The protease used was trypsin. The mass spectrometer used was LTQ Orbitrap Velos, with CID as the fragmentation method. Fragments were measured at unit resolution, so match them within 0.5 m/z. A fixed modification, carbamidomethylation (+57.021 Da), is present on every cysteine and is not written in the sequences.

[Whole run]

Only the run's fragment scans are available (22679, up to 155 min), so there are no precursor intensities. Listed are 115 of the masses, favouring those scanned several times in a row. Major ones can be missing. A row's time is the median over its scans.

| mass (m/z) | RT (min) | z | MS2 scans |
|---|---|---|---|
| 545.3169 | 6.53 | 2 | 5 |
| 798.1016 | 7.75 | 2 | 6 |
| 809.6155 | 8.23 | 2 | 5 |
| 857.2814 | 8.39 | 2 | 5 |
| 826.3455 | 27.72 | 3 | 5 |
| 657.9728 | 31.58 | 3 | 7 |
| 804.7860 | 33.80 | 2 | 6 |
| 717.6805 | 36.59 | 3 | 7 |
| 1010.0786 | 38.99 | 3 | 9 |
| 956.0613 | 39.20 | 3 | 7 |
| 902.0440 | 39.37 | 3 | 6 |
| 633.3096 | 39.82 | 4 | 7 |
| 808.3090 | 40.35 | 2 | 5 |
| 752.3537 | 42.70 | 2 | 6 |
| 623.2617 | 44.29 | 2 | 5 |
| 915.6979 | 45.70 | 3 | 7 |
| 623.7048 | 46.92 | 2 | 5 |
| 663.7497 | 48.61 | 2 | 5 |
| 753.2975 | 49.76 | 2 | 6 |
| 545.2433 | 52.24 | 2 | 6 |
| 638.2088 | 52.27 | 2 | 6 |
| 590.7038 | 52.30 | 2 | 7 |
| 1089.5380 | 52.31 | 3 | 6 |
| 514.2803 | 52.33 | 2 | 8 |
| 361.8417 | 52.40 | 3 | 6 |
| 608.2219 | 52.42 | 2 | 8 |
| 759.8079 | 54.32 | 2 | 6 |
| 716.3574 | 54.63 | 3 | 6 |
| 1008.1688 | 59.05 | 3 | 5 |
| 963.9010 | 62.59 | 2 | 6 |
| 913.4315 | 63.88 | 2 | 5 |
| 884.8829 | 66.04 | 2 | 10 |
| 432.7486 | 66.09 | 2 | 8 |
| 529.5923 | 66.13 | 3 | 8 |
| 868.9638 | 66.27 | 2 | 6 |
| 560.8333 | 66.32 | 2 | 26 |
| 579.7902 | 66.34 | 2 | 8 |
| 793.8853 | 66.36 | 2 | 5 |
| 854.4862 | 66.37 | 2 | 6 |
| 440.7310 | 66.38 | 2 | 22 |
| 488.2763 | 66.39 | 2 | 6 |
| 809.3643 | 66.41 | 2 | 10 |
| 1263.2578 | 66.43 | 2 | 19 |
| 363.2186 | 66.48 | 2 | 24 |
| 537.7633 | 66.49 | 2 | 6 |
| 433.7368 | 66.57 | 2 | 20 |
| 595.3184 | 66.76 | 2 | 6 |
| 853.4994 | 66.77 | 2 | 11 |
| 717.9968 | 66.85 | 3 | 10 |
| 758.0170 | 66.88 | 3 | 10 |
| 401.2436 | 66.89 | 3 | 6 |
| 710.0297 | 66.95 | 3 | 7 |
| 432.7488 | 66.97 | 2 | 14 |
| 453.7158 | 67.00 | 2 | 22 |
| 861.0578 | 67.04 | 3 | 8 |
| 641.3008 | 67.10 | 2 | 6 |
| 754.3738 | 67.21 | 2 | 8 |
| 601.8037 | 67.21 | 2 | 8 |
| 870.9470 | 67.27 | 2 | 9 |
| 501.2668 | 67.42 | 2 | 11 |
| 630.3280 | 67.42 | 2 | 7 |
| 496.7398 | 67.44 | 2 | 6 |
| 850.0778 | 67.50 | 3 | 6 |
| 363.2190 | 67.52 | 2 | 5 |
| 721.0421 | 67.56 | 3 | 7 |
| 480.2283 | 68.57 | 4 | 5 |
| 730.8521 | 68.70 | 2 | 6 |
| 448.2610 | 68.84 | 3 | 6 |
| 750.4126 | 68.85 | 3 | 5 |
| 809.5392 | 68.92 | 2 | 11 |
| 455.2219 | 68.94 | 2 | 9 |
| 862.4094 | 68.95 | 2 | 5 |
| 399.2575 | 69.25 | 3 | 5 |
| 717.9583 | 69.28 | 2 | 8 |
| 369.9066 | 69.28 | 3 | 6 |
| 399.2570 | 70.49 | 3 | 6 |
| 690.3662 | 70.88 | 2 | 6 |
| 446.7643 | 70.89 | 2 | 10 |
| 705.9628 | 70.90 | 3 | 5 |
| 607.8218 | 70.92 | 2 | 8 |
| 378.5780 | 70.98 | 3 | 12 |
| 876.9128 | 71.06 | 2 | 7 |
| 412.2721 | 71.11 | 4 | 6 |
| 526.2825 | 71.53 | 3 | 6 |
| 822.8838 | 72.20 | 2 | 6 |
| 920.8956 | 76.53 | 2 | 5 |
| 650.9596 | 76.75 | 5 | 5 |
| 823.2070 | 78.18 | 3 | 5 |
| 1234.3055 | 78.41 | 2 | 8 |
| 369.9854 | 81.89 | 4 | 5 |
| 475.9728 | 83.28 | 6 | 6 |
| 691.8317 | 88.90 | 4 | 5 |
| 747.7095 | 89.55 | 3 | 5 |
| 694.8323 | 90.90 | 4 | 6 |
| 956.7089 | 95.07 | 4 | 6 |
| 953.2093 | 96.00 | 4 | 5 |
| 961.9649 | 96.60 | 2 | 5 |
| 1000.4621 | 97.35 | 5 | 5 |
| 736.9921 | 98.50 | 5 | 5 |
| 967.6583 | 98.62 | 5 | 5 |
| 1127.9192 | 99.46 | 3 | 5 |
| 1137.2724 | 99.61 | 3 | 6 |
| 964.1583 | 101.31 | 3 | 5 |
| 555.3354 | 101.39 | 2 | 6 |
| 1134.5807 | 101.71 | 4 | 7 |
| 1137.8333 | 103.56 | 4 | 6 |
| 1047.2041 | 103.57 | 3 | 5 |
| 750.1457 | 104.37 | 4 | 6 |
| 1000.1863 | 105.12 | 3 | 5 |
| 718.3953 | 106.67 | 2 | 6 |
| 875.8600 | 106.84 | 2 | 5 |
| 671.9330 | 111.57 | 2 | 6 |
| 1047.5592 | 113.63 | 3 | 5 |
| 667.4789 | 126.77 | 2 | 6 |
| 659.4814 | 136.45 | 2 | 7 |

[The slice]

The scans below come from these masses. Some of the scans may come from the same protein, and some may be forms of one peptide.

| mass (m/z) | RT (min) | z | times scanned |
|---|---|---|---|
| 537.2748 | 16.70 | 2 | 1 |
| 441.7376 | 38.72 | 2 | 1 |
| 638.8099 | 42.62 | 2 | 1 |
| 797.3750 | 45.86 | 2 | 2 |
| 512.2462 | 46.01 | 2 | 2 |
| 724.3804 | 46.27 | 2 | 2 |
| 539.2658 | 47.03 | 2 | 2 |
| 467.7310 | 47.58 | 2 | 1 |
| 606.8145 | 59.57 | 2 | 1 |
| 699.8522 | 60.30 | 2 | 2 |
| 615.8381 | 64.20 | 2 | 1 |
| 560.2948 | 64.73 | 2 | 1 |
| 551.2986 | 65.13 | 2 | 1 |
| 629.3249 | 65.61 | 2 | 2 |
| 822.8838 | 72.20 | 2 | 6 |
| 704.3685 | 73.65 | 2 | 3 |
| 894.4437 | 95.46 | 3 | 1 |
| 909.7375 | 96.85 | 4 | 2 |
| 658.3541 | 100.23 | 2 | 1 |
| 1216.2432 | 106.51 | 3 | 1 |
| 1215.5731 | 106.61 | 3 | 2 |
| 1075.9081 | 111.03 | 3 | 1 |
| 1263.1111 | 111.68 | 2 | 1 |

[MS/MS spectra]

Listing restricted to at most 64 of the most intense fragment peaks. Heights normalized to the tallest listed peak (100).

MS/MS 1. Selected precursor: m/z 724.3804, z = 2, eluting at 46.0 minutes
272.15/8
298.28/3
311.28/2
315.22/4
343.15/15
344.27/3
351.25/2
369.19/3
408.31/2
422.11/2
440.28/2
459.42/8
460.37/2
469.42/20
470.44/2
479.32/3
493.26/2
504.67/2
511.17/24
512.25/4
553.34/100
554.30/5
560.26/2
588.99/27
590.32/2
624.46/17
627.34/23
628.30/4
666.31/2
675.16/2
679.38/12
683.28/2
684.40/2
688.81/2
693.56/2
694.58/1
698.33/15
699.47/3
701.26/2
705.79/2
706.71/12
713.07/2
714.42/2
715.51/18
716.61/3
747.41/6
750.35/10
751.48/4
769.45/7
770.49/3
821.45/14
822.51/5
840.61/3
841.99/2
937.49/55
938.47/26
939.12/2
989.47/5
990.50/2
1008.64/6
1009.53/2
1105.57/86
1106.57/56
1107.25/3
Hits:
  EAAPAPAAAAPAPSGAK	65%
  EAAPAAPAAAPAPSGAK	30%
These differ by one swap of neighbours.
Marked peaks under the best match:
| m/z | ion |
|---|---|
| 272.15 | b3 |
| 369.19 | b4 |
| 440.28 | b5 |
| 459.42 | y5 |
| 460.37 | y5 isotope |
| 588.99 | y14++ |
| 590.32 | b7-H2O |
| 624.46 | y15++ |
| 627.34 | y7 |
| 628.30 | y7 isotope |
| 679.38 | b8 |
| 698.33 | y8 |
| 699.47 | y8 isotope |
| 715.51 | precursor-H2O++ |
| 750.35 | b9 |
| 769.45 | y9 |
| 770.49 | y9 isotope |
| 821.45 | b10 |
| 840.61 | y10 |
| 989.47 | b12 |
| 1008.64 | y12 |
| 1009.53 | y12 isotope |

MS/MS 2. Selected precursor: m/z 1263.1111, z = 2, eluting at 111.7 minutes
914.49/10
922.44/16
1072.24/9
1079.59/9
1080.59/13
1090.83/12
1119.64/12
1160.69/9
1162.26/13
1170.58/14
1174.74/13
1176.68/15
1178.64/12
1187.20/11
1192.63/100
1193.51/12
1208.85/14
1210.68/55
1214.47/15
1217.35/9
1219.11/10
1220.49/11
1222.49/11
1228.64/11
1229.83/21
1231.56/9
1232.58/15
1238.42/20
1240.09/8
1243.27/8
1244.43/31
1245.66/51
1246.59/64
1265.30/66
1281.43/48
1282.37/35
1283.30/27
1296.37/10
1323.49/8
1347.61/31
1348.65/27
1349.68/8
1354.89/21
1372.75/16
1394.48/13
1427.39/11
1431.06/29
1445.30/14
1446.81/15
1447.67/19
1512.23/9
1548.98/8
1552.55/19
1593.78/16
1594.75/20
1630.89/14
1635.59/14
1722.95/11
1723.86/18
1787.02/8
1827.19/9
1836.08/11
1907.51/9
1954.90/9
Hits:
  FTLEQALEFIQDDELCEVTPK	90%
Marked peaks:
| m/z | ion |
|---|---|
| 914.49 | b8-H2O |
| 1079.59 | b9 |
| 1174.74 | b10-H2O |
| 1192.63 | b10 |
| 1193.51 | b10 isotope |
| 1446.81 | y12 |
| 1593.78 | y13 |
| 1722.95 | y14 |
| 1836.08 | y15 |

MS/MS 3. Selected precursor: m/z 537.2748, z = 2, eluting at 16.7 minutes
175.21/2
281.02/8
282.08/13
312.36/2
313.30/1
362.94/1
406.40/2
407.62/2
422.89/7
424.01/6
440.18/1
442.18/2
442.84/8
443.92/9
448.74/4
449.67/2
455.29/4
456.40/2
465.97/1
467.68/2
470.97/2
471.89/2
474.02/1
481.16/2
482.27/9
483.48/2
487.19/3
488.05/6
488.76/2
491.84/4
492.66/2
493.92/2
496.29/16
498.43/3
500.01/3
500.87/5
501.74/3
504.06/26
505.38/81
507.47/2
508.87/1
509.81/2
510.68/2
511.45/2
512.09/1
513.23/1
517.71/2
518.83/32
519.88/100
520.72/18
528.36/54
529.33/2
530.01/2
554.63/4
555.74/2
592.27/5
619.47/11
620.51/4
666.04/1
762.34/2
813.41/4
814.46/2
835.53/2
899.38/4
Hits:
  LM(+15.99)GHHGLHR	90%
Marked peaks:
| m/z | ion |
|---|---|
| 455.29 | b4 |
| 482.27 | y4 |
| 528.36 | precursor-H2O++ |
| 592.27 | b5 |
| 619.47 | y5 |
| 620.51 | y5 isotope |
| 813.41 | y7 |
| 814.46 | y7 isotope |
| 899.38 | b8 |

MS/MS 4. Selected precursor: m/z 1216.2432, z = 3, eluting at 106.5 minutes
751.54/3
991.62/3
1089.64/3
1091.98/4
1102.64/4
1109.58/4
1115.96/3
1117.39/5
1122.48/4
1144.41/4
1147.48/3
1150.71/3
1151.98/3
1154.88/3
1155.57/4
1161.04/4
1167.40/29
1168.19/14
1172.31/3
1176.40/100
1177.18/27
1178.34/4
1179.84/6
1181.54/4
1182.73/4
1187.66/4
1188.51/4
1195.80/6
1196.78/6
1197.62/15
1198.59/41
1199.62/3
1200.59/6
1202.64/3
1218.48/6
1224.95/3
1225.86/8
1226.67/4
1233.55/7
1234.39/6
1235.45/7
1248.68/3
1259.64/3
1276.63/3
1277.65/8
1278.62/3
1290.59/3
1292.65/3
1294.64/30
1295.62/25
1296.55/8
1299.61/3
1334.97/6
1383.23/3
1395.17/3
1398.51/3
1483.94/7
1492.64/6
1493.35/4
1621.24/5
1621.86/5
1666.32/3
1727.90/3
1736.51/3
Hits:
  NEFSALGEEAFVPQTDTNAGALFILEEM(+15.99)QATER selected as M+2	70%
  NEFSALGEEAFVPQ(+0.98)TDTNAGALFILEEM(+15.99)QATER selected as M+1	10%
  NEFSALGEEAFVPQTDTN(+0.98)AGALFILEEM(+15.99)QATER selected as M+1	5%
The extra dalton could be deamidation or an isotope peak.
Marked peaks under the best match:
| m/z | ion |
|---|---|
| 751.54 | y6 |
| 991.62 | y8-H2O |
| 1167.40 | y21-H2O++ |
| 1176.40 | y21++ |
| 1195.80 | b11 |
| 1225.86 | y22++ |
| 1277.65 | b12-NH3 |
| 1278.62 | b12-NH3 isotope |
| 1294.64 | b12 |
| 1295.62 | b12 isotope |
| 1334.97 | y24++ |

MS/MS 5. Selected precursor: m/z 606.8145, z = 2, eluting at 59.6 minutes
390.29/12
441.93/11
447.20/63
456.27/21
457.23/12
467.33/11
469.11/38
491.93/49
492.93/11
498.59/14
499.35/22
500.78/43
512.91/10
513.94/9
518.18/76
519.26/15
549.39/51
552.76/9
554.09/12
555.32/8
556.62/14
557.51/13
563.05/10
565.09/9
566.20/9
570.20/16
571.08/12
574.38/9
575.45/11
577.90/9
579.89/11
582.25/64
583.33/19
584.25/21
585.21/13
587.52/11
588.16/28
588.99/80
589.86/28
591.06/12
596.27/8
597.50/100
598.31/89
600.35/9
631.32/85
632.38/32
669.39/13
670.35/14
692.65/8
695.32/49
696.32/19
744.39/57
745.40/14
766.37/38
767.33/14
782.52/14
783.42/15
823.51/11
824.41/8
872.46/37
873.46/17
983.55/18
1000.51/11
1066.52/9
Hits:
  DPQQIIAGNEK	99%
Marked peaks:
| m/z | ion |
|---|---|
| 390.29 | y3 |
| 447.20 | y4 |
| 469.11 | b4 |
| 500.78 | y9++ |
| 518.18 | y5 |
| 519.26 | y5 isotope |
| 549.39 | y10++ |
| 582.25 | b5 |
| 583.33 | b5 isotope |
| 597.50 | precursor-H2O++ |
| 631.32 | y6 |
| 632.38 | y6 isotope |
| 695.32 | b6 |
| 696.32 | b6 isotope |
| 744.39 | y7 |
| 745.40 | y7 isotope |
| 766.37 | b7 |
| 767.33 | b7 isotope |
| 872.46 | y8 |
| 873.46 | y8 isotope |
| 1000.51 | y9 |
| 1066.52 | b10 |

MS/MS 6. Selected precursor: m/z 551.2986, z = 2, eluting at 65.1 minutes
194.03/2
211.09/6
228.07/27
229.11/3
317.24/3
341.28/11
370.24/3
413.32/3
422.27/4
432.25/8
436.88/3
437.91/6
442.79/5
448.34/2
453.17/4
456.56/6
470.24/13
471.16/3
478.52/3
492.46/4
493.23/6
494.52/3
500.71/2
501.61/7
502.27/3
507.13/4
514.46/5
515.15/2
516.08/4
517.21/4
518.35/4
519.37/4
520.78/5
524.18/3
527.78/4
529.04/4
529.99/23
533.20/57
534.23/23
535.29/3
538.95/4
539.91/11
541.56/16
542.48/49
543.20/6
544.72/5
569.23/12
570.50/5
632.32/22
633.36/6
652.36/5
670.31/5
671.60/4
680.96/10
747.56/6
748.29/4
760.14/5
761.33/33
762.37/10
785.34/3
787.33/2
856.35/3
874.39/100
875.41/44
Hits:
  VQLEVSEAAR	99%
Marked peaks:
| m/z | ion |
|---|---|
| 211.09 | b2-NH3 |
| 228.07 | b2 |
| 341.28 | b3 |
| 453.17 | b4-NH3 |
| 470.24 | b4 |
| 471.16 | b4 isotope |
| 515.15 | y5-H2O |
| 533.20 | y5 |
| 534.23 | y5 isotope |
| 542.48 | precursor-H2O++ |
| 569.23 | b5 |
| 632.32 | y6 |
| 633.36 | y6 isotope |
| 761.33 | y7 |
| 762.37 | y7 isotope |
| 785.34 | b7 |
| 856.35 | b8 |
| 874.39 | y8 |
| 875.41 | y8 isotope |

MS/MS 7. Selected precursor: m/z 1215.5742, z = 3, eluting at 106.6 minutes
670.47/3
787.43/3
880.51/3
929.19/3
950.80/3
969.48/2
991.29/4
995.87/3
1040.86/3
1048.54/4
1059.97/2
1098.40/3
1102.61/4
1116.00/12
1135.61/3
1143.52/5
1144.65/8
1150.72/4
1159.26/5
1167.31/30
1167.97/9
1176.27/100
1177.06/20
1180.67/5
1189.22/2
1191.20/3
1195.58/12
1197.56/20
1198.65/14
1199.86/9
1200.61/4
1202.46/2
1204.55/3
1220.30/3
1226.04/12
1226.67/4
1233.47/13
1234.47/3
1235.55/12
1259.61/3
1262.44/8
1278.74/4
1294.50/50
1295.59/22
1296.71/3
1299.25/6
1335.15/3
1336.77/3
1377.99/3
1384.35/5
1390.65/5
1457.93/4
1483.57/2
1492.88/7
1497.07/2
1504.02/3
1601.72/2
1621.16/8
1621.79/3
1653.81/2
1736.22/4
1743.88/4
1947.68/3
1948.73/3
Hits:
  NEFSALGEEAFVPQTDTNAGALFILEEM(+15.99)QATER	90%
Marked peaks:
| m/z | ion |
|---|---|
| 880.51 | y7 |
| 1048.54 | b10 |
| 1167.31 | y21-H2O++ |
| 1176.27 | y21++ |
| 1195.58 | b11 |
| 1226.04 | y22++ |
| 1235.55 | y10 |
| 1262.44 | b24++ |
| 1294.50 | b12 |
| 1295.59 | b12 isotope |
| 1299.25 | y23++ |

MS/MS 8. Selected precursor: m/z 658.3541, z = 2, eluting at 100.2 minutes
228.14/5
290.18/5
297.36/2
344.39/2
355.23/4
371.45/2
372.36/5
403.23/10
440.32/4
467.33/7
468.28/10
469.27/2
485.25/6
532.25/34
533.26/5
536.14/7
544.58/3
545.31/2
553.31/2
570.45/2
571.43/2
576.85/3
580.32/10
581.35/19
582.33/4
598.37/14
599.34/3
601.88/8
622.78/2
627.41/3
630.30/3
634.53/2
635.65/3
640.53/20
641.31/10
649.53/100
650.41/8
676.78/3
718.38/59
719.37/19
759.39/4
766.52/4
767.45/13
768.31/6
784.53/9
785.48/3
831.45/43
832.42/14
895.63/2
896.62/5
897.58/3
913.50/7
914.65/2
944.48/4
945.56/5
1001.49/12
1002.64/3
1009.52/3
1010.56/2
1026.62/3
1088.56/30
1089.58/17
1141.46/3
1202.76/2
Hits:
  LNSGLLWELDR	99%
Marked peaks:
| m/z | ion |
|---|---|
| 228.14 | b2 |
| 290.18 | y2 |
| 355.23 | b4-NH3 |
| 403.23 | y3 |
| 467.33 | b5-H2O |
| 468.28 | b5-NH3 |
| 469.27 | b5-NH3 isotope |
| 485.25 | b5 |
| 532.25 | y4 |
| 533.26 | y4 isotope |
| 570.45 | a6 |
| 580.32 | b6-H2O |
| 581.35 | b6-NH3 |
| 582.33 | b6-NH3 isotope |
| 598.37 | b6 |
| 599.34 | b6 isotope |
| 601.88 | y10++ |
| 649.53 | precursor-H2O++ |
| 718.38 | y5 |
| 719.37 | y5 isotope |
| 766.52 | b7-H2O |
| 767.45 | b7-NH3 |
| 768.31 | b7-NH3 isotope |
| 784.53 | b7 |
| 785.48 | b7 isotope |
| 831.45 | y6 |
| 832.42 | y6 isotope |
| 913.50 | b8 |
| 914.65 | b8 isotope |
| 944.48 | y7 |
| 1001.49 | y8 |
| 1002.64 | y8 isotope |
| 1009.52 | b9-NH3 |
| 1010.56 | b9-NH3 isotope |
| 1026.62 | b9 |
| 1088.56 | y9 |
| 1089.58 | y9 isotope |
| 1141.46 | b10 |

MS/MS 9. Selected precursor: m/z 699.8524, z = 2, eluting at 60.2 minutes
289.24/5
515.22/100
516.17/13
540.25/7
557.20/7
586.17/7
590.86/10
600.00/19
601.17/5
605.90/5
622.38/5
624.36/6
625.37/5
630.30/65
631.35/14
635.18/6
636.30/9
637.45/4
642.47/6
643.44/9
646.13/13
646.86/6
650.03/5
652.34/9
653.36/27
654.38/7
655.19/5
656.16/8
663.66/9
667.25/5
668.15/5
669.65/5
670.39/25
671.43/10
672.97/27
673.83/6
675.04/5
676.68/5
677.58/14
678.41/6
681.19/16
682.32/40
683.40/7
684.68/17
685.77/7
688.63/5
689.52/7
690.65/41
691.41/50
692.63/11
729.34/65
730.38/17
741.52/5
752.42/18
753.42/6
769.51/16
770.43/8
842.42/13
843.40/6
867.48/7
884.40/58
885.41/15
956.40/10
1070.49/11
Hits:
  LSQNNIVDPENR	99%
Marked peaks:
| m/z | ion |
|---|---|
| 289.24 | y2 |
| 515.22 | y4 |
| 516.17 | y4 isotope |
| 540.25 | b5-NH3 |
| 557.20 | b5 |
| 590.86 | y10-H2O++ |
| 600.00 | y10++ |
| 630.30 | y5 |
| 631.35 | y5 isotope |
| 643.44 | y11++ |
| 652.34 | b6-H2O |
| 653.36 | b6-NH3 |
| 654.38 | b6-NH3 isotope |
| 670.39 | b6 |
| 671.43 | b6 isotope |
| 690.65 | precursor-H2O++ |
| 729.34 | y6 |
| 730.38 | y6 isotope |
| 752.42 | b7-NH3 |
| 753.42 | b7-NH3 isotope |
| 769.51 | b7 |
| 770.43 | b7 isotope |
| 842.42 | y7 |
| 843.40 | y7 isotope |
| 867.48 | b8-NH3 |
| 884.40 | b8 |
| 885.41 | b8 isotope |
| 956.40 | y8 |
| 1070.49 | y9 |

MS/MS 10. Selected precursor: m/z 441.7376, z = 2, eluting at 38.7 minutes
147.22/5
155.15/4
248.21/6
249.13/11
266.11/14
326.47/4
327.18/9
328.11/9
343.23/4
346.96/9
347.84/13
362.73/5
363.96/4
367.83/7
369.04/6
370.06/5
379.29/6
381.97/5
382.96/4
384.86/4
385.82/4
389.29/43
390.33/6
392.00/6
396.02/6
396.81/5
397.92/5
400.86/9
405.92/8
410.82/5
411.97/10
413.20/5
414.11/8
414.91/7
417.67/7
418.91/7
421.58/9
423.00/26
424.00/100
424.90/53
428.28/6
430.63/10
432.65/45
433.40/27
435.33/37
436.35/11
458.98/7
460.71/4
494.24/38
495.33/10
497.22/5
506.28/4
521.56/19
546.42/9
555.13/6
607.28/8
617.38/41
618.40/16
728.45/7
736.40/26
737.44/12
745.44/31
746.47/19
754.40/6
Hits:
  HQLDLEK	99%
Marked peaks:
| m/z | ion |
|---|---|
| 147.22 | y1 |
| 248.21 | b2-H2O |
| 249.13 | b2-NH3 |
| 266.11 | b2 |
| 379.29 | b3 |
| 389.29 | y3 |
| 390.33 | y3 isotope |
| 432.65 | precursor-H2O++ |
| 494.24 | b4 |
| 495.33 | b4 isotope |
| 607.28 | b5 |
| 617.38 | y5 |
| 618.40 | y5 isotope |
| 728.45 | y6-NH3 |
| 736.40 | b6 |
| 737.44 | b6 isotope |
| 745.44 | y6 |
| 746.47 | y6 isotope |

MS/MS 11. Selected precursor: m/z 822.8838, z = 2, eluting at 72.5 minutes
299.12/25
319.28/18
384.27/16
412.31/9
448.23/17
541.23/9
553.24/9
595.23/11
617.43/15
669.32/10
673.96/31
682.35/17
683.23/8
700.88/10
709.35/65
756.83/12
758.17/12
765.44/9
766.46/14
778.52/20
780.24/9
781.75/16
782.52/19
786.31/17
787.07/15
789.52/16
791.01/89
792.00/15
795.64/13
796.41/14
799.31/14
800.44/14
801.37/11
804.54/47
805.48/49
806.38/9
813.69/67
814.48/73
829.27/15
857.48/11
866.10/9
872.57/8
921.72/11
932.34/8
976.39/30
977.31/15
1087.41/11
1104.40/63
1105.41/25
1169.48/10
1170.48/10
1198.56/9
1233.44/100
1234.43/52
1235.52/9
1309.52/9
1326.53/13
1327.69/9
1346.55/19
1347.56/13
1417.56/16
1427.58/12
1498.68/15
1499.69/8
Hits:
  LNAIEQM(+15.99)M(+15.99)SFETAK	99%
Marked peaks:
| m/z | ion |
|---|---|
| 299.12 | b3 |
| 319.28 | y3 |
| 384.27 | a4 |
| 412.31 | b4 |
| 448.23 | y4 |
| 541.23 | b5 |
| 595.23 | y5 |
| 617.43 | y10++ |
| 669.32 | b6 |
| 673.96 | y11++ |
| 682.35 | y6 |
| 683.23 | y6 isotope |
| 709.35 | y12++ |
| 766.46 | y13++ |
| 799.31 | b7-NH3 |
| 813.69 | precursor-H2O++ |
| 829.27 | y7 |
| 976.39 | y8 |
| 977.31 | y8 isotope |
| 1087.41 | y9-NH3 |
| 1104.40 | y9 |
| 1105.41 | y9 isotope |
| 1169.48 | a10 |
| 1233.44 | y10 |
| 1234.43 | y10 isotope |
| 1309.52 | b11-NH3 |
| 1326.53 | b11 |
| 1327.69 | b11 isotope |
| 1346.55 | y11 |
| 1347.56 | y11 isotope |
| 1417.56 | y12 |
| 1427.58 | b12 |
| 1498.68 | b13 |
| 1499.69 | b13 isotope |

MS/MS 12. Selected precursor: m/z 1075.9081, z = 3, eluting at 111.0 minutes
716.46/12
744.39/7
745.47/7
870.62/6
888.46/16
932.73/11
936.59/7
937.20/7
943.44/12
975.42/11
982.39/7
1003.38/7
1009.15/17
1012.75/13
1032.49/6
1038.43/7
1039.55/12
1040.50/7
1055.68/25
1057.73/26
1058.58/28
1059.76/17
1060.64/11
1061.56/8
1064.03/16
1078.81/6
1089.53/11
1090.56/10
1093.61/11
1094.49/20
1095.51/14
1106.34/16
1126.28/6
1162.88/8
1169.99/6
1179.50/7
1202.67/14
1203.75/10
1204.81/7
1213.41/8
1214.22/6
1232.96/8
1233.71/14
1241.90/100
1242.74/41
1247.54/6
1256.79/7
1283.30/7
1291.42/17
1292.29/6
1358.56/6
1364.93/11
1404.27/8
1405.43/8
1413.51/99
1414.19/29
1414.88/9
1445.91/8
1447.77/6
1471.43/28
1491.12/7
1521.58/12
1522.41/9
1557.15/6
Hits:
  IATDPFVGTLTFVRVYSGVLNSGDGVINSVK	99%
Marked peaks:
| m/z | ion |
|---|---|
| 716.46 | y7 |
| 744.39 | b7 |
| 870.62 | y9-H2O |
| 888.46 | y9 |
| 932.73 | y18++ |
| 975.42 | y10 |
| 1012.75 | b19++ |
| 1055.68 | y20++ |
| 1089.53 | y11 |
| 1106.34 | y21++ |
| 1126.28 | b21++ |
| 1162.88 | y22++ |
| 1202.67 | y12 |
| 1203.75 | y12 isotope |
| 1213.41 | y23++ |
| 1241.90 | y24++ |
| 1291.42 | y25++ |
| 1358.56 | y14 |
| 1364.93 | y26++ |
| 1413.51 | y27++ |
| 1445.91 | y15 |
| 1521.58 | y29++ |
| 1557.15 | y30++ |

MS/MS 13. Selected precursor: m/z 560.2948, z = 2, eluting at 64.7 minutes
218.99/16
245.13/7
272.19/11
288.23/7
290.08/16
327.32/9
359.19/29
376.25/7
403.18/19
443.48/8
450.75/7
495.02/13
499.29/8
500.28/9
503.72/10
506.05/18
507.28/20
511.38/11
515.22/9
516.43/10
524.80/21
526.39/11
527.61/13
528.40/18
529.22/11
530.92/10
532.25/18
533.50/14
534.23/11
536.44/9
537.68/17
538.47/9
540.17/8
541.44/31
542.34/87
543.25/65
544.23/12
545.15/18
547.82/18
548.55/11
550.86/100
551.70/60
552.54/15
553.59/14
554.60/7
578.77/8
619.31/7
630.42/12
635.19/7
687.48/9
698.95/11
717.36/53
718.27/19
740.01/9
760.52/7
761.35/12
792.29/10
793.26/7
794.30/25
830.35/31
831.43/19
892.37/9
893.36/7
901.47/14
Hits:
  M(+15.99)AAISASLSPR	99%
Marked peaks:
| m/z | ion |
|---|---|
| 218.99 | b2 |
| 272.19 | y2 |
| 290.08 | b3 |
| 359.19 | y3 |
| 403.18 | b4 |
| 550.86 | precursor-H2O++ |
| 630.42 | y6 |
| 717.36 | y7 |
| 718.27 | y7 isotope |
| 761.35 | b8 |
| 830.35 | y8 |
| 831.43 | y8 isotope |
| 901.47 | y9 |

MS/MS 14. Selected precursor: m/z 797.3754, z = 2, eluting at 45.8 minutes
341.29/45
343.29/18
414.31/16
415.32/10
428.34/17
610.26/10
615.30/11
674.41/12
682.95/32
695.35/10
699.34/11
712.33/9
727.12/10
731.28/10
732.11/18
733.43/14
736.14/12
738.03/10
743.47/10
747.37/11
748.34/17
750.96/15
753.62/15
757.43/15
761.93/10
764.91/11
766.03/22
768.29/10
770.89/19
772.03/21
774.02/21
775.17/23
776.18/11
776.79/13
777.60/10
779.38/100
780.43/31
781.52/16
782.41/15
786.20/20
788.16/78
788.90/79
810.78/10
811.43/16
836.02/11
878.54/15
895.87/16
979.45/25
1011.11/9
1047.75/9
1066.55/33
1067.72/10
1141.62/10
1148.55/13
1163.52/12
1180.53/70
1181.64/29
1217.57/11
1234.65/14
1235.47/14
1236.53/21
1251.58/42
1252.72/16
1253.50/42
Hits:
  NDLANSTM(+15.99)TTTSPPK	99%
Marked peaks:
| m/z | ion |
|---|---|
| 341.29 | y3 |
| 343.29 | b3 |
| 414.31 | b4 |
| 428.34 | y4 |
| 615.30 | b6 |
| 682.95 | y13++ |
| 699.34 | b7-NH3 |
| 731.28 | y7 or y14-H2O++ |
| 788.16 | precursor-H2O++ |
| 878.54 | y8 |
| 979.45 | y9 |
| 1066.55 | y10 |
| 1067.72 | y10 isotope |
| 1148.55 | b11-H2O |
| 1163.52 | y11-NH3 |
| 1180.53 | y11 |
| 1181.64 | y11 isotope |
| 1235.47 | b12-H2O |
| 1236.53 | b12-NH3 |
| 1251.58 | y12 |
| 1252.72 | y12 isotope |
| 1253.50 | b12 |

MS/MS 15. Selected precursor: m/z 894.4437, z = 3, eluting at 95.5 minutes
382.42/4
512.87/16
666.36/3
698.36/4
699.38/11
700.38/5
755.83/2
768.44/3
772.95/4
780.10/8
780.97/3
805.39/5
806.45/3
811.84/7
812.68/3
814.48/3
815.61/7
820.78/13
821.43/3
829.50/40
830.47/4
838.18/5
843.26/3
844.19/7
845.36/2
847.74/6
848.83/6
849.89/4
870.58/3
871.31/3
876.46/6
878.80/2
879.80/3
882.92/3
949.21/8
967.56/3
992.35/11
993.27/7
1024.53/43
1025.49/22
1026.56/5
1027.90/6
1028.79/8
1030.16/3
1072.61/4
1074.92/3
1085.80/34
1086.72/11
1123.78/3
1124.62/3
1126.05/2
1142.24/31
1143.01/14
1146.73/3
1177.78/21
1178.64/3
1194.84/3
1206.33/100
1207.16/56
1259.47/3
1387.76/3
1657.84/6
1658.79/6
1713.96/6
Hits:
  NGVGALDASSLSYDHAVPLDPVNVDR	99%
Marked peaks:
| m/z | ion |
|---|---|
| 512.87 | y9++ |
| 666.36 | y12++ |
| 698.36 | b8 |
| 699.38 | y6 |
| 700.38 | y6 isotope |
| 768.44 | b9-NH3 |
| 780.10 | b16++ |
| 805.39 | y14++ |
| 814.48 | y7 |
| 820.78 | b17-H2O++ or b17-NH3++ |
| 829.50 | b17++ |
| 848.83 | y15++ |
| 949.21 | y17++ |
| 967.56 | b11-H2O |
| 992.35 | b20++ or y18++ |
| 1024.53 | y9 |
| 1025.49 | y9 isotope |
| 1072.61 | b12 |
| 1085.80 | y20++ |
| 1123.78 | y10 |
| 1124.62 | y10 isotope |
| 1142.24 | y21++ |
| 1177.78 | y22++ |
| 1194.84 | y11 |
| 1206.33 | y23++ |
| 1657.84 | b17 |
| 1658.79 | b17 isotope |

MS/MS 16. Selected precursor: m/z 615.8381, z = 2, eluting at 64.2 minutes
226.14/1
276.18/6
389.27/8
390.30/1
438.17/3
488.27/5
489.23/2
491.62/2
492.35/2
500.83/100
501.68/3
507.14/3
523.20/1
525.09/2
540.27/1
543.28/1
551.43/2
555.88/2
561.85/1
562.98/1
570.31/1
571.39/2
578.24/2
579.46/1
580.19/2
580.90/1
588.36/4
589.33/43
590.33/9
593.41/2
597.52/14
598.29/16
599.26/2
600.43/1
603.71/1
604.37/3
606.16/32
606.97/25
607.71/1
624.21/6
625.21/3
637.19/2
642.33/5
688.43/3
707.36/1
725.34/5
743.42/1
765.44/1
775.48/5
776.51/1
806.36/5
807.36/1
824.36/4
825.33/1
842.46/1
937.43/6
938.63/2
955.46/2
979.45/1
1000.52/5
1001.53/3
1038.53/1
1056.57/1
Hits:
  ETPQSVTVITR	99%
Marked peaks:
| m/z | ion |
|---|---|
| 276.18 | y2 |
| 389.27 | y3 |
| 390.30 | y3 isotope |
| 438.17 | b4-H2O |
| 488.27 | y4 |
| 489.23 | y4 isotope |
| 500.83 | y9++ |
| 551.43 | y10++ |
| 589.33 | y5 |
| 590.33 | y5 isotope |
| 624.21 | b6-H2O |
| 642.33 | b6 |
| 688.43 | y6 |
| 725.34 | b7-H2O |
| 775.48 | y7 |
| 776.51 | y7 isotope |
| 824.36 | b8-H2O |
| 937.43 | b9-H2O |
| 1000.52 | y9 |
| 1001.53 | y9 isotope |

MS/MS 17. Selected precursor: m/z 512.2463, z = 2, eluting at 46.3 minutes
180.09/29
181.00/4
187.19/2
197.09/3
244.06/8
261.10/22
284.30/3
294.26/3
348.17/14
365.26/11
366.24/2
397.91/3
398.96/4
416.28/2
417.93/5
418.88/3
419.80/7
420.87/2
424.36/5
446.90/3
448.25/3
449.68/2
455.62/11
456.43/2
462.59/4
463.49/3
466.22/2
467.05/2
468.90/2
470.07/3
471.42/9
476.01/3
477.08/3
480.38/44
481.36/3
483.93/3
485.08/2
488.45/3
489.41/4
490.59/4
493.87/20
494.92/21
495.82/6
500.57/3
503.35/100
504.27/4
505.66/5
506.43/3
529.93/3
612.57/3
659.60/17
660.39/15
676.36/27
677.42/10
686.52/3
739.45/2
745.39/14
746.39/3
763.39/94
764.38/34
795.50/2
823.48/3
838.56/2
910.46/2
Hits:
  IM(+15.99)SPVDAM(+15.99)K	99%
Marked peaks:
| m/z | ion |
|---|---|
| 261.10 | b2 |
| 294.26 | y2 |
| 348.17 | b3 |
| 365.26 | y3 |
| 366.24 | y3 isotope |
| 455.62 | y8++ |
| 480.38 | y4 |
| 481.36 | y4 isotope |
| 503.35 | precursor-H2O++ |
| 676.36 | y6 |
| 677.42 | y6 isotope |
| 745.39 | y7-H2O |
| 763.39 | y7 |
| 764.38 | y7 isotope |
| 910.46 | y8 |

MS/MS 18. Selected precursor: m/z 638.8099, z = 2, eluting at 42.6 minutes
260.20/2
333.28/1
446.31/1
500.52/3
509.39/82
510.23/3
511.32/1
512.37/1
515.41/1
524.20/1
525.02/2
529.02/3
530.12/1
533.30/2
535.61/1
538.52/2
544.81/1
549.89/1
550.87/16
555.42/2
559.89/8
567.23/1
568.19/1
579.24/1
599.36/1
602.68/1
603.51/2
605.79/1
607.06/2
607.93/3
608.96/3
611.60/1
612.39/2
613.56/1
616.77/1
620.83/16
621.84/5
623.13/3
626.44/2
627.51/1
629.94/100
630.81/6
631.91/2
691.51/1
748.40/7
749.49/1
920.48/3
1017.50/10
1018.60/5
Hits:
  TGTPGDGGTSLSAR	99%
Marked peaks:
| m/z | ion |
|---|---|
| 509.39 | y11++ |
| 533.30 | y5 |
| 550.87 | y12-H2O++ |
| 559.89 | y12++ |
| 629.94 | precursor-H2O++ |
| 748.40 | y8 |
| 749.49 | y8 isotope |
| 920.48 | y10 |
| 1017.50 | y11 |
| 1018.60 | y11 isotope |

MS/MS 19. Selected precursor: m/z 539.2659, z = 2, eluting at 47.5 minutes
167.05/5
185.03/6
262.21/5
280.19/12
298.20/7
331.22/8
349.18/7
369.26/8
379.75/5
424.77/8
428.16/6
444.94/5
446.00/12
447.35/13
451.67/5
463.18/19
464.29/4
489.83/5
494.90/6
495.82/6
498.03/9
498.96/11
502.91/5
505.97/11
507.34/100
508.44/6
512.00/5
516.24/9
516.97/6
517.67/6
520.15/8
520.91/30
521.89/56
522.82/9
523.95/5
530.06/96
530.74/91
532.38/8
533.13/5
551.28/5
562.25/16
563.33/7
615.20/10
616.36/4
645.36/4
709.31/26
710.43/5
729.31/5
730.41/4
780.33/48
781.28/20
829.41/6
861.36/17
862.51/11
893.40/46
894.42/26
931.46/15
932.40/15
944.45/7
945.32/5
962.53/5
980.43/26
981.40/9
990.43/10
Hits:
  PSLAM(+15.99)VNSDK	99%
Marked peaks:
| m/z | ion |
|---|---|
| 167.05 | b2-H2O |
| 185.03 | b2 |
| 262.21 | y2 |
| 280.19 | b3-H2O |
| 298.20 | b3 |
| 331.22 | y3-H2O |
| 349.18 | y3 |
| 369.26 | b4 |
| 447.35 | y8++ |
| 463.18 | y4 |
| 464.29 | y4 isotope |
| 516.24 | b5 |
| 530.06 | precursor-H2O++ |
| 562.25 | y5 |
| 563.33 | y5 isotope |
| 615.20 | b6 |
| 616.36 | b6 isotope |
| 709.31 | y6 |
| 710.43 | y6 isotope |
| 729.31 | b7 |
| 780.33 | y7 |
| 781.28 | y7 isotope |
| 893.40 | y8 |
| 894.42 | y8 isotope |
| 931.46 | b9 |
| 962.53 | y9-H2O |
| 980.43 | y9 |
| 981.40 | y9 isotope |

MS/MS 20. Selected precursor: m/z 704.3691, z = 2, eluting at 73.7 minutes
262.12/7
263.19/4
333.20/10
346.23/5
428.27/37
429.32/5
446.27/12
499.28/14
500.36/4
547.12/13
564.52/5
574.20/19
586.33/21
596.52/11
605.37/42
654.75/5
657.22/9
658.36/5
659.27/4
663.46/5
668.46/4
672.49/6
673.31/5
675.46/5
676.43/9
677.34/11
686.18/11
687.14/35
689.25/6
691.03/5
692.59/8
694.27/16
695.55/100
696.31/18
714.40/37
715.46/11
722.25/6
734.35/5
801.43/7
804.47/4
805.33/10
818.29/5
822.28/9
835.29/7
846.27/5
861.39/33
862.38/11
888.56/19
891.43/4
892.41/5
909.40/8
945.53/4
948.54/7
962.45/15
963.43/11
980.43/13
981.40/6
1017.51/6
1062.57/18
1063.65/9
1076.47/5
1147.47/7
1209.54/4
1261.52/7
Hits:
  VVM(+15.99)NSFGASAPLAK	99%
Marked peaks:
| m/z | ion |
|---|---|
| 346.23 | b3 |
| 428.27 | y4 |
| 429.32 | y4 isotope |
| 499.28 | y5 |
| 500.36 | y5 isotope |
| 547.12 | b5 |
| 586.33 | y6 |
| 596.52 | y12-H2O++ |
| 605.37 | y12++ |
| 654.75 | y13++ |
| 676.43 | b6-H2O |
| 677.34 | b6-NH3 |
| 694.27 | b6 |
| 695.55 | precursor-H2O++ |
| 714.40 | y8 |
| 715.46 | y8 isotope |
| 734.35 | b7-NH3 |
| 804.47 | b8-H2O |
| 805.33 | b8-NH3 |
| 822.28 | b8 |
| 861.39 | y9 |
| 862.38 | y9 isotope |
| 891.43 | b9-H2O |
| 892.41 | b9-NH3 |
| 909.40 | b9 |
| 948.54 | y10 |
| 962.45 | b10-H2O |
| 980.43 | b10 |
| 981.40 | b10 isotope |
| 1062.57 | y11 |
| 1063.65 | y11 isotope |
| 1209.54 | y12 |
| 1261.52 | b13 |

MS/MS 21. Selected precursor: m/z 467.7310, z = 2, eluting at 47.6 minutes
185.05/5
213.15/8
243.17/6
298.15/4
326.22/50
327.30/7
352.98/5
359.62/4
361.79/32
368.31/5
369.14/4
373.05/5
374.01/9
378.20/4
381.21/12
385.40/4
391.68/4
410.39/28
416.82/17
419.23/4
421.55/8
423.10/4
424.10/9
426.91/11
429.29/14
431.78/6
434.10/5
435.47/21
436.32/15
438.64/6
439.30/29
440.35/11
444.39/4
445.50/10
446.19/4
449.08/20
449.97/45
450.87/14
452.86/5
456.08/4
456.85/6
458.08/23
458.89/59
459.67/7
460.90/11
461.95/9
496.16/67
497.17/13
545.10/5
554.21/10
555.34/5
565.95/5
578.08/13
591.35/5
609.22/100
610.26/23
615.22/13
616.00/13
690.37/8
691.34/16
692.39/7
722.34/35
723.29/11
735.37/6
Hits:
  DPIIDSM(+15.99)K	99%
Marked peaks:
| m/z | ion |
|---|---|
| 185.05 | a2 |
| 213.15 | b2 |
| 298.15 | a3 |
| 326.22 | b3 |
| 361.79 | y6++ |
| 381.21 | y3 |
| 410.39 | y7++ |
| 439.30 | b4 |
| 440.35 | b4 isotope |
| 458.89 | precursor-H2O++ |
| 496.16 | y4 |
| 497.17 | y4 isotope |
| 554.21 | b5 |
| 555.34 | b5 isotope |
| 591.35 | y5-H2O |
| 609.22 | y5 |
| 610.26 | y5 isotope |
| 722.34 | y6 |
| 723.29 | y6 isotope |

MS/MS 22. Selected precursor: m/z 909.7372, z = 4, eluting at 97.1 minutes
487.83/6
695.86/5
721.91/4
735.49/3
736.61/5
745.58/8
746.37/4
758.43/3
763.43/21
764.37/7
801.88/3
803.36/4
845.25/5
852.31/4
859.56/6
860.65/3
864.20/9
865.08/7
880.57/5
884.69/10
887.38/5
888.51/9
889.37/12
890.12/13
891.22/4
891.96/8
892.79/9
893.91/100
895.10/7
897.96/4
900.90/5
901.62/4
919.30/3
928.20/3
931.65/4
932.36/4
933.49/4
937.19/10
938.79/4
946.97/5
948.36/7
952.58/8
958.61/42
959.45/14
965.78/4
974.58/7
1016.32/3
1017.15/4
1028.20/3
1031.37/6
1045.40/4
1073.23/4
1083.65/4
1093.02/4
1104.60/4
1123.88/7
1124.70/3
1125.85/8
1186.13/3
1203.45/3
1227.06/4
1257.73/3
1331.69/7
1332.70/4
Hits: no confident match

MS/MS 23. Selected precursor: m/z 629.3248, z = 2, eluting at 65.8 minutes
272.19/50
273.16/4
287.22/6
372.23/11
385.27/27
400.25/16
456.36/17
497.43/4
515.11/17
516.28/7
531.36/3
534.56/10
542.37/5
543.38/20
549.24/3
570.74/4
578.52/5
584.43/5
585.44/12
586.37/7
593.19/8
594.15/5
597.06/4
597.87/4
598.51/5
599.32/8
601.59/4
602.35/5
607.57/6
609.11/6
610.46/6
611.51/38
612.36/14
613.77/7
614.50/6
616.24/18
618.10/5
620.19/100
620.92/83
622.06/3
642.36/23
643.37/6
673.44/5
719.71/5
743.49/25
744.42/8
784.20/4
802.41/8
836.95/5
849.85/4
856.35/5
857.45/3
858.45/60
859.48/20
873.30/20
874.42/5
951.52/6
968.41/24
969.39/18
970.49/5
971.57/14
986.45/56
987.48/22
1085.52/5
Hits:
  ATNLDTGEALPR	99%
Marked peaks:
| m/z | ion |
|---|---|
| 272.19 | y2 |
| 287.22 | b3 |
| 372.23 | a4 or y7++ |
| 385.27 | y3 |
| 400.25 | b4 |
| 456.36 | y4 |
| 543.38 | y10++ |
| 585.44 | y5 |
| 599.32 | b6-NH3 |
| 616.24 | b6 |
| 620.19 | precursor-H2O++ |
| 642.36 | y6 |
| 643.37 | y6 isotope |
| 673.44 | b7 |
| 743.49 | y7 |
| 744.42 | y7 isotope |
| 802.41 | b8 |
| 856.35 | b9-NH3 |
| 857.45 | b9-NH3 isotope |
| 858.45 | y8 |
| 859.48 | y8 isotope |
| 873.30 | b9 |
| 874.42 | b9 isotope |
| 968.41 | b10-H2O |
| 969.39 | b10-H2O isotope |
| 971.57 | y9 |
| 986.45 | b10 |
| 987.48 | b10 isotope |
| 1085.52 | y10 |

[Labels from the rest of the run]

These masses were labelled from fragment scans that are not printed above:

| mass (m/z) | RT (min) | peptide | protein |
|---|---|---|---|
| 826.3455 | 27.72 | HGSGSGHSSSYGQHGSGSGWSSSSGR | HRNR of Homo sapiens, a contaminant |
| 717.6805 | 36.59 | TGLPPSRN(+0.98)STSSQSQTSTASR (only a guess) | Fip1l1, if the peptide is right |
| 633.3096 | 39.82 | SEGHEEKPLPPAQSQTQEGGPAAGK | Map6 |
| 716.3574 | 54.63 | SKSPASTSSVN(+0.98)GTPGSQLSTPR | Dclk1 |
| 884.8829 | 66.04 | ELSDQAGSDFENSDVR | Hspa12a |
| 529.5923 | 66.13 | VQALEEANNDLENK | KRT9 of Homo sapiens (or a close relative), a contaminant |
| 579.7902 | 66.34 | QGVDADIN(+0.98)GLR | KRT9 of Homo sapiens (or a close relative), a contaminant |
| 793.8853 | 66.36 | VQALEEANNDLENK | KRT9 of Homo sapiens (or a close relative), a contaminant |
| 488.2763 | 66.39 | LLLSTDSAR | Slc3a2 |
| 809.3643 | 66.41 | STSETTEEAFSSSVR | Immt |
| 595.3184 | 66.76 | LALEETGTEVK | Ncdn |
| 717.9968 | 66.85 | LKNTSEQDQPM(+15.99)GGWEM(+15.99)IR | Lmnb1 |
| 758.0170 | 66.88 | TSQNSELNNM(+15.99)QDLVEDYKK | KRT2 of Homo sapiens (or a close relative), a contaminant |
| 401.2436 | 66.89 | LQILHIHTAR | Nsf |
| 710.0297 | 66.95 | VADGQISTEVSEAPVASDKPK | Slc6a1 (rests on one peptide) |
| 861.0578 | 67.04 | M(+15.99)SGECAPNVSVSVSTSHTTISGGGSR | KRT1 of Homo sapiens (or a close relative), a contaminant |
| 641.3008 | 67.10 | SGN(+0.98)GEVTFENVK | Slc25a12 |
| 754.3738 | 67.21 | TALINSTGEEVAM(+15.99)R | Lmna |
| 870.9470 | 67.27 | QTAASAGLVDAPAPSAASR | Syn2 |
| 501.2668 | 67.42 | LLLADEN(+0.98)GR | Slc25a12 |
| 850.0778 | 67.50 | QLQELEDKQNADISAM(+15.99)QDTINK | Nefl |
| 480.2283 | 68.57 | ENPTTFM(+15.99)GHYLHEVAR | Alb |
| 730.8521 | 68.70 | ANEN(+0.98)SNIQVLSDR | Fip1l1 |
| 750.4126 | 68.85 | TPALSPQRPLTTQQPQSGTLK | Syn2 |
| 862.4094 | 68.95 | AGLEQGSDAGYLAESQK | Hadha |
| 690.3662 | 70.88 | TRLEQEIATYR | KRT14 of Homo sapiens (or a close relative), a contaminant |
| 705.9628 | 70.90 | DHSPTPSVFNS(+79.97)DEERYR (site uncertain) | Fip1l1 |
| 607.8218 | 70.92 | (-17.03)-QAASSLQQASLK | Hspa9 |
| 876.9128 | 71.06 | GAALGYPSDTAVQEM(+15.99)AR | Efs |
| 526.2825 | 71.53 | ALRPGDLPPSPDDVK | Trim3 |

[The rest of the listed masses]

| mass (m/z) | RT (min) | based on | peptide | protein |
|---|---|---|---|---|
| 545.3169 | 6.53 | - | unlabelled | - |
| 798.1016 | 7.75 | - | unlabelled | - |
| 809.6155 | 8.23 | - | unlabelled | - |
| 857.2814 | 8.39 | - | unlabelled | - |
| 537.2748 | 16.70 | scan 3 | LM(+15.99)GHHGLHR | - |
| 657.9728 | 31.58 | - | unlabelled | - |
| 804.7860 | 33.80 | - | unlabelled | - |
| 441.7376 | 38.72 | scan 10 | HQLDLEK | - |
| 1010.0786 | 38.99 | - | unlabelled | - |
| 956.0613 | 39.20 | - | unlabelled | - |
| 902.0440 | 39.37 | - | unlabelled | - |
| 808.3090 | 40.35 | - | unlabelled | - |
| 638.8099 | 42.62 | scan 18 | TGTPGDGGTSLSAR | - |
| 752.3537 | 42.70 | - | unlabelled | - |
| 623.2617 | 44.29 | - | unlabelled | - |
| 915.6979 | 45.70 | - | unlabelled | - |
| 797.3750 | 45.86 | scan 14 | NDLANSTM(+15.99)TTTSPPK | - |
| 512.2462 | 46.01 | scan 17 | IM(+15.99)SPVDAM(+15.99)K | - |
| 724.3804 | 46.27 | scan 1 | EAAPAPAAAAPAPSGAK (uncertain) | - |
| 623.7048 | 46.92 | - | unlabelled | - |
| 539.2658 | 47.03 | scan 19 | PSLAM(+15.99)VNSDK | - |
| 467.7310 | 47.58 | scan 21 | DPIIDSM(+15.99)K | - |
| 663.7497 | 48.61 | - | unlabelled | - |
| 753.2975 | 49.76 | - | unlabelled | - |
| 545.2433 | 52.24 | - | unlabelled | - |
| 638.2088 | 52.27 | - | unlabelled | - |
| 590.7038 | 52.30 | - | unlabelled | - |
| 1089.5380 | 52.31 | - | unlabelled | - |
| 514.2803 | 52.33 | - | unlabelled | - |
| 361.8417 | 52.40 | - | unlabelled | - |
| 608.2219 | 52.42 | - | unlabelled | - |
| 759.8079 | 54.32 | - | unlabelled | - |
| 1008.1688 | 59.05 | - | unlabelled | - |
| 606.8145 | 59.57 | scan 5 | DPQQIIAGNEK | - |
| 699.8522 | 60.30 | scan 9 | LSQNNIVDPENR | - |
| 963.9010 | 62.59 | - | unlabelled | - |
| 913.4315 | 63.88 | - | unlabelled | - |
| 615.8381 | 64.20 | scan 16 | ETPQSVTVITR | - |
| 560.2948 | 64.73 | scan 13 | M(+15.99)AAISASLSPR | - |
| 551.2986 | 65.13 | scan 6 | VQLEVSEAAR | - |
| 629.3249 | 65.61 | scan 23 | ATNLDTGEALPR | - |
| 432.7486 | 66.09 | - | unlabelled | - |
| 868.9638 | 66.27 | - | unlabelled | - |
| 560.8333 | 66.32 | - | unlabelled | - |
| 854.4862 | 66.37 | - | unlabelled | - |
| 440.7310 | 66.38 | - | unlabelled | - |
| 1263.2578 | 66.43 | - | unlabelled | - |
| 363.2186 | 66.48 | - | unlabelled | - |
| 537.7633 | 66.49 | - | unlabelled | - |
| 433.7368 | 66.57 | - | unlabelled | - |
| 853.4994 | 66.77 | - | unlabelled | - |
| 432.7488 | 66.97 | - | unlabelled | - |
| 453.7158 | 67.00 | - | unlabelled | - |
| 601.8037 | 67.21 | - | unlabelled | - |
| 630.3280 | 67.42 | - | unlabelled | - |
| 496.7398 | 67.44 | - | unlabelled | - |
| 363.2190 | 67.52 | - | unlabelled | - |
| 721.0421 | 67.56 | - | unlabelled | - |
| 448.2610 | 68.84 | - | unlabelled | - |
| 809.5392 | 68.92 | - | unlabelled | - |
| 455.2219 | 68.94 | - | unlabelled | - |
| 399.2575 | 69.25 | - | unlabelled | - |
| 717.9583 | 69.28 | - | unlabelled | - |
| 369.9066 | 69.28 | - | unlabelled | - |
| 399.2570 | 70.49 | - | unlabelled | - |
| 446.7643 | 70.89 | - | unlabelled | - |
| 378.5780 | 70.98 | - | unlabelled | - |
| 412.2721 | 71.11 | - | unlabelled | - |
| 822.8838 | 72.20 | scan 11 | LNAIEQM(+15.99)M(+15.99)SFETAK | - |
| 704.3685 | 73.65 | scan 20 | VVM(+15.99)NSFGASAPLAK | - |
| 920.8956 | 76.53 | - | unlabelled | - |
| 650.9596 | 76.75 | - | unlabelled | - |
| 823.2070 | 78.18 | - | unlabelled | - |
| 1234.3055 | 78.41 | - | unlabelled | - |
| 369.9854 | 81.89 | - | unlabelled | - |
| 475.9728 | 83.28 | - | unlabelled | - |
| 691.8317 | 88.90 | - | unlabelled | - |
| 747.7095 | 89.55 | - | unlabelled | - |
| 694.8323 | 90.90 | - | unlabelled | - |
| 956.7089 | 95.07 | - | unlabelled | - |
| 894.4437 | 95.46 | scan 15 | NGVGALDASSLSYDHAVPLDPVNVDR | - |
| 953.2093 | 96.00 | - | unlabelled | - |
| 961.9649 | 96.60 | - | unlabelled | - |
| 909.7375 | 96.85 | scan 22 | unlabelled | - |
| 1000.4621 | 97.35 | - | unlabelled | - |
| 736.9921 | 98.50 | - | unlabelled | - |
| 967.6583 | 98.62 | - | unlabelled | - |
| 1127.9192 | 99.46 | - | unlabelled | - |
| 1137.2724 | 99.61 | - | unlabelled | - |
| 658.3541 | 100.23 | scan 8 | LNSGLLWELDR | - |
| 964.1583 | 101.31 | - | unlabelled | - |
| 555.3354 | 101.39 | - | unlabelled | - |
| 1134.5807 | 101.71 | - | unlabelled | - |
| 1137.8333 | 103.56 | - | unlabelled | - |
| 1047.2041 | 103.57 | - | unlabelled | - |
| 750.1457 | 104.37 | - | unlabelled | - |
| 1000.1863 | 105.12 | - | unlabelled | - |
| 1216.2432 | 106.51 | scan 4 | NEFSALGEEAFVPQTDTNAGALFILEEM(+15.99)QATER selected as M+2 (uncertain) | - |
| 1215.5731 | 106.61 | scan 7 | NEFSALGEEAFVPQTDTNAGALFILEEM(+15.99)QATER | - |
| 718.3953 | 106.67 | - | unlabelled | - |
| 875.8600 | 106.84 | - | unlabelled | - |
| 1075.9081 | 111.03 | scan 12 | IATDPFVGTLTFVRVYSGVLNSGDGVINSVK | - |
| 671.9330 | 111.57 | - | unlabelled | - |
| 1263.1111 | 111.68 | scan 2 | FTLEQALEFIQDDELCEVTPK | - |
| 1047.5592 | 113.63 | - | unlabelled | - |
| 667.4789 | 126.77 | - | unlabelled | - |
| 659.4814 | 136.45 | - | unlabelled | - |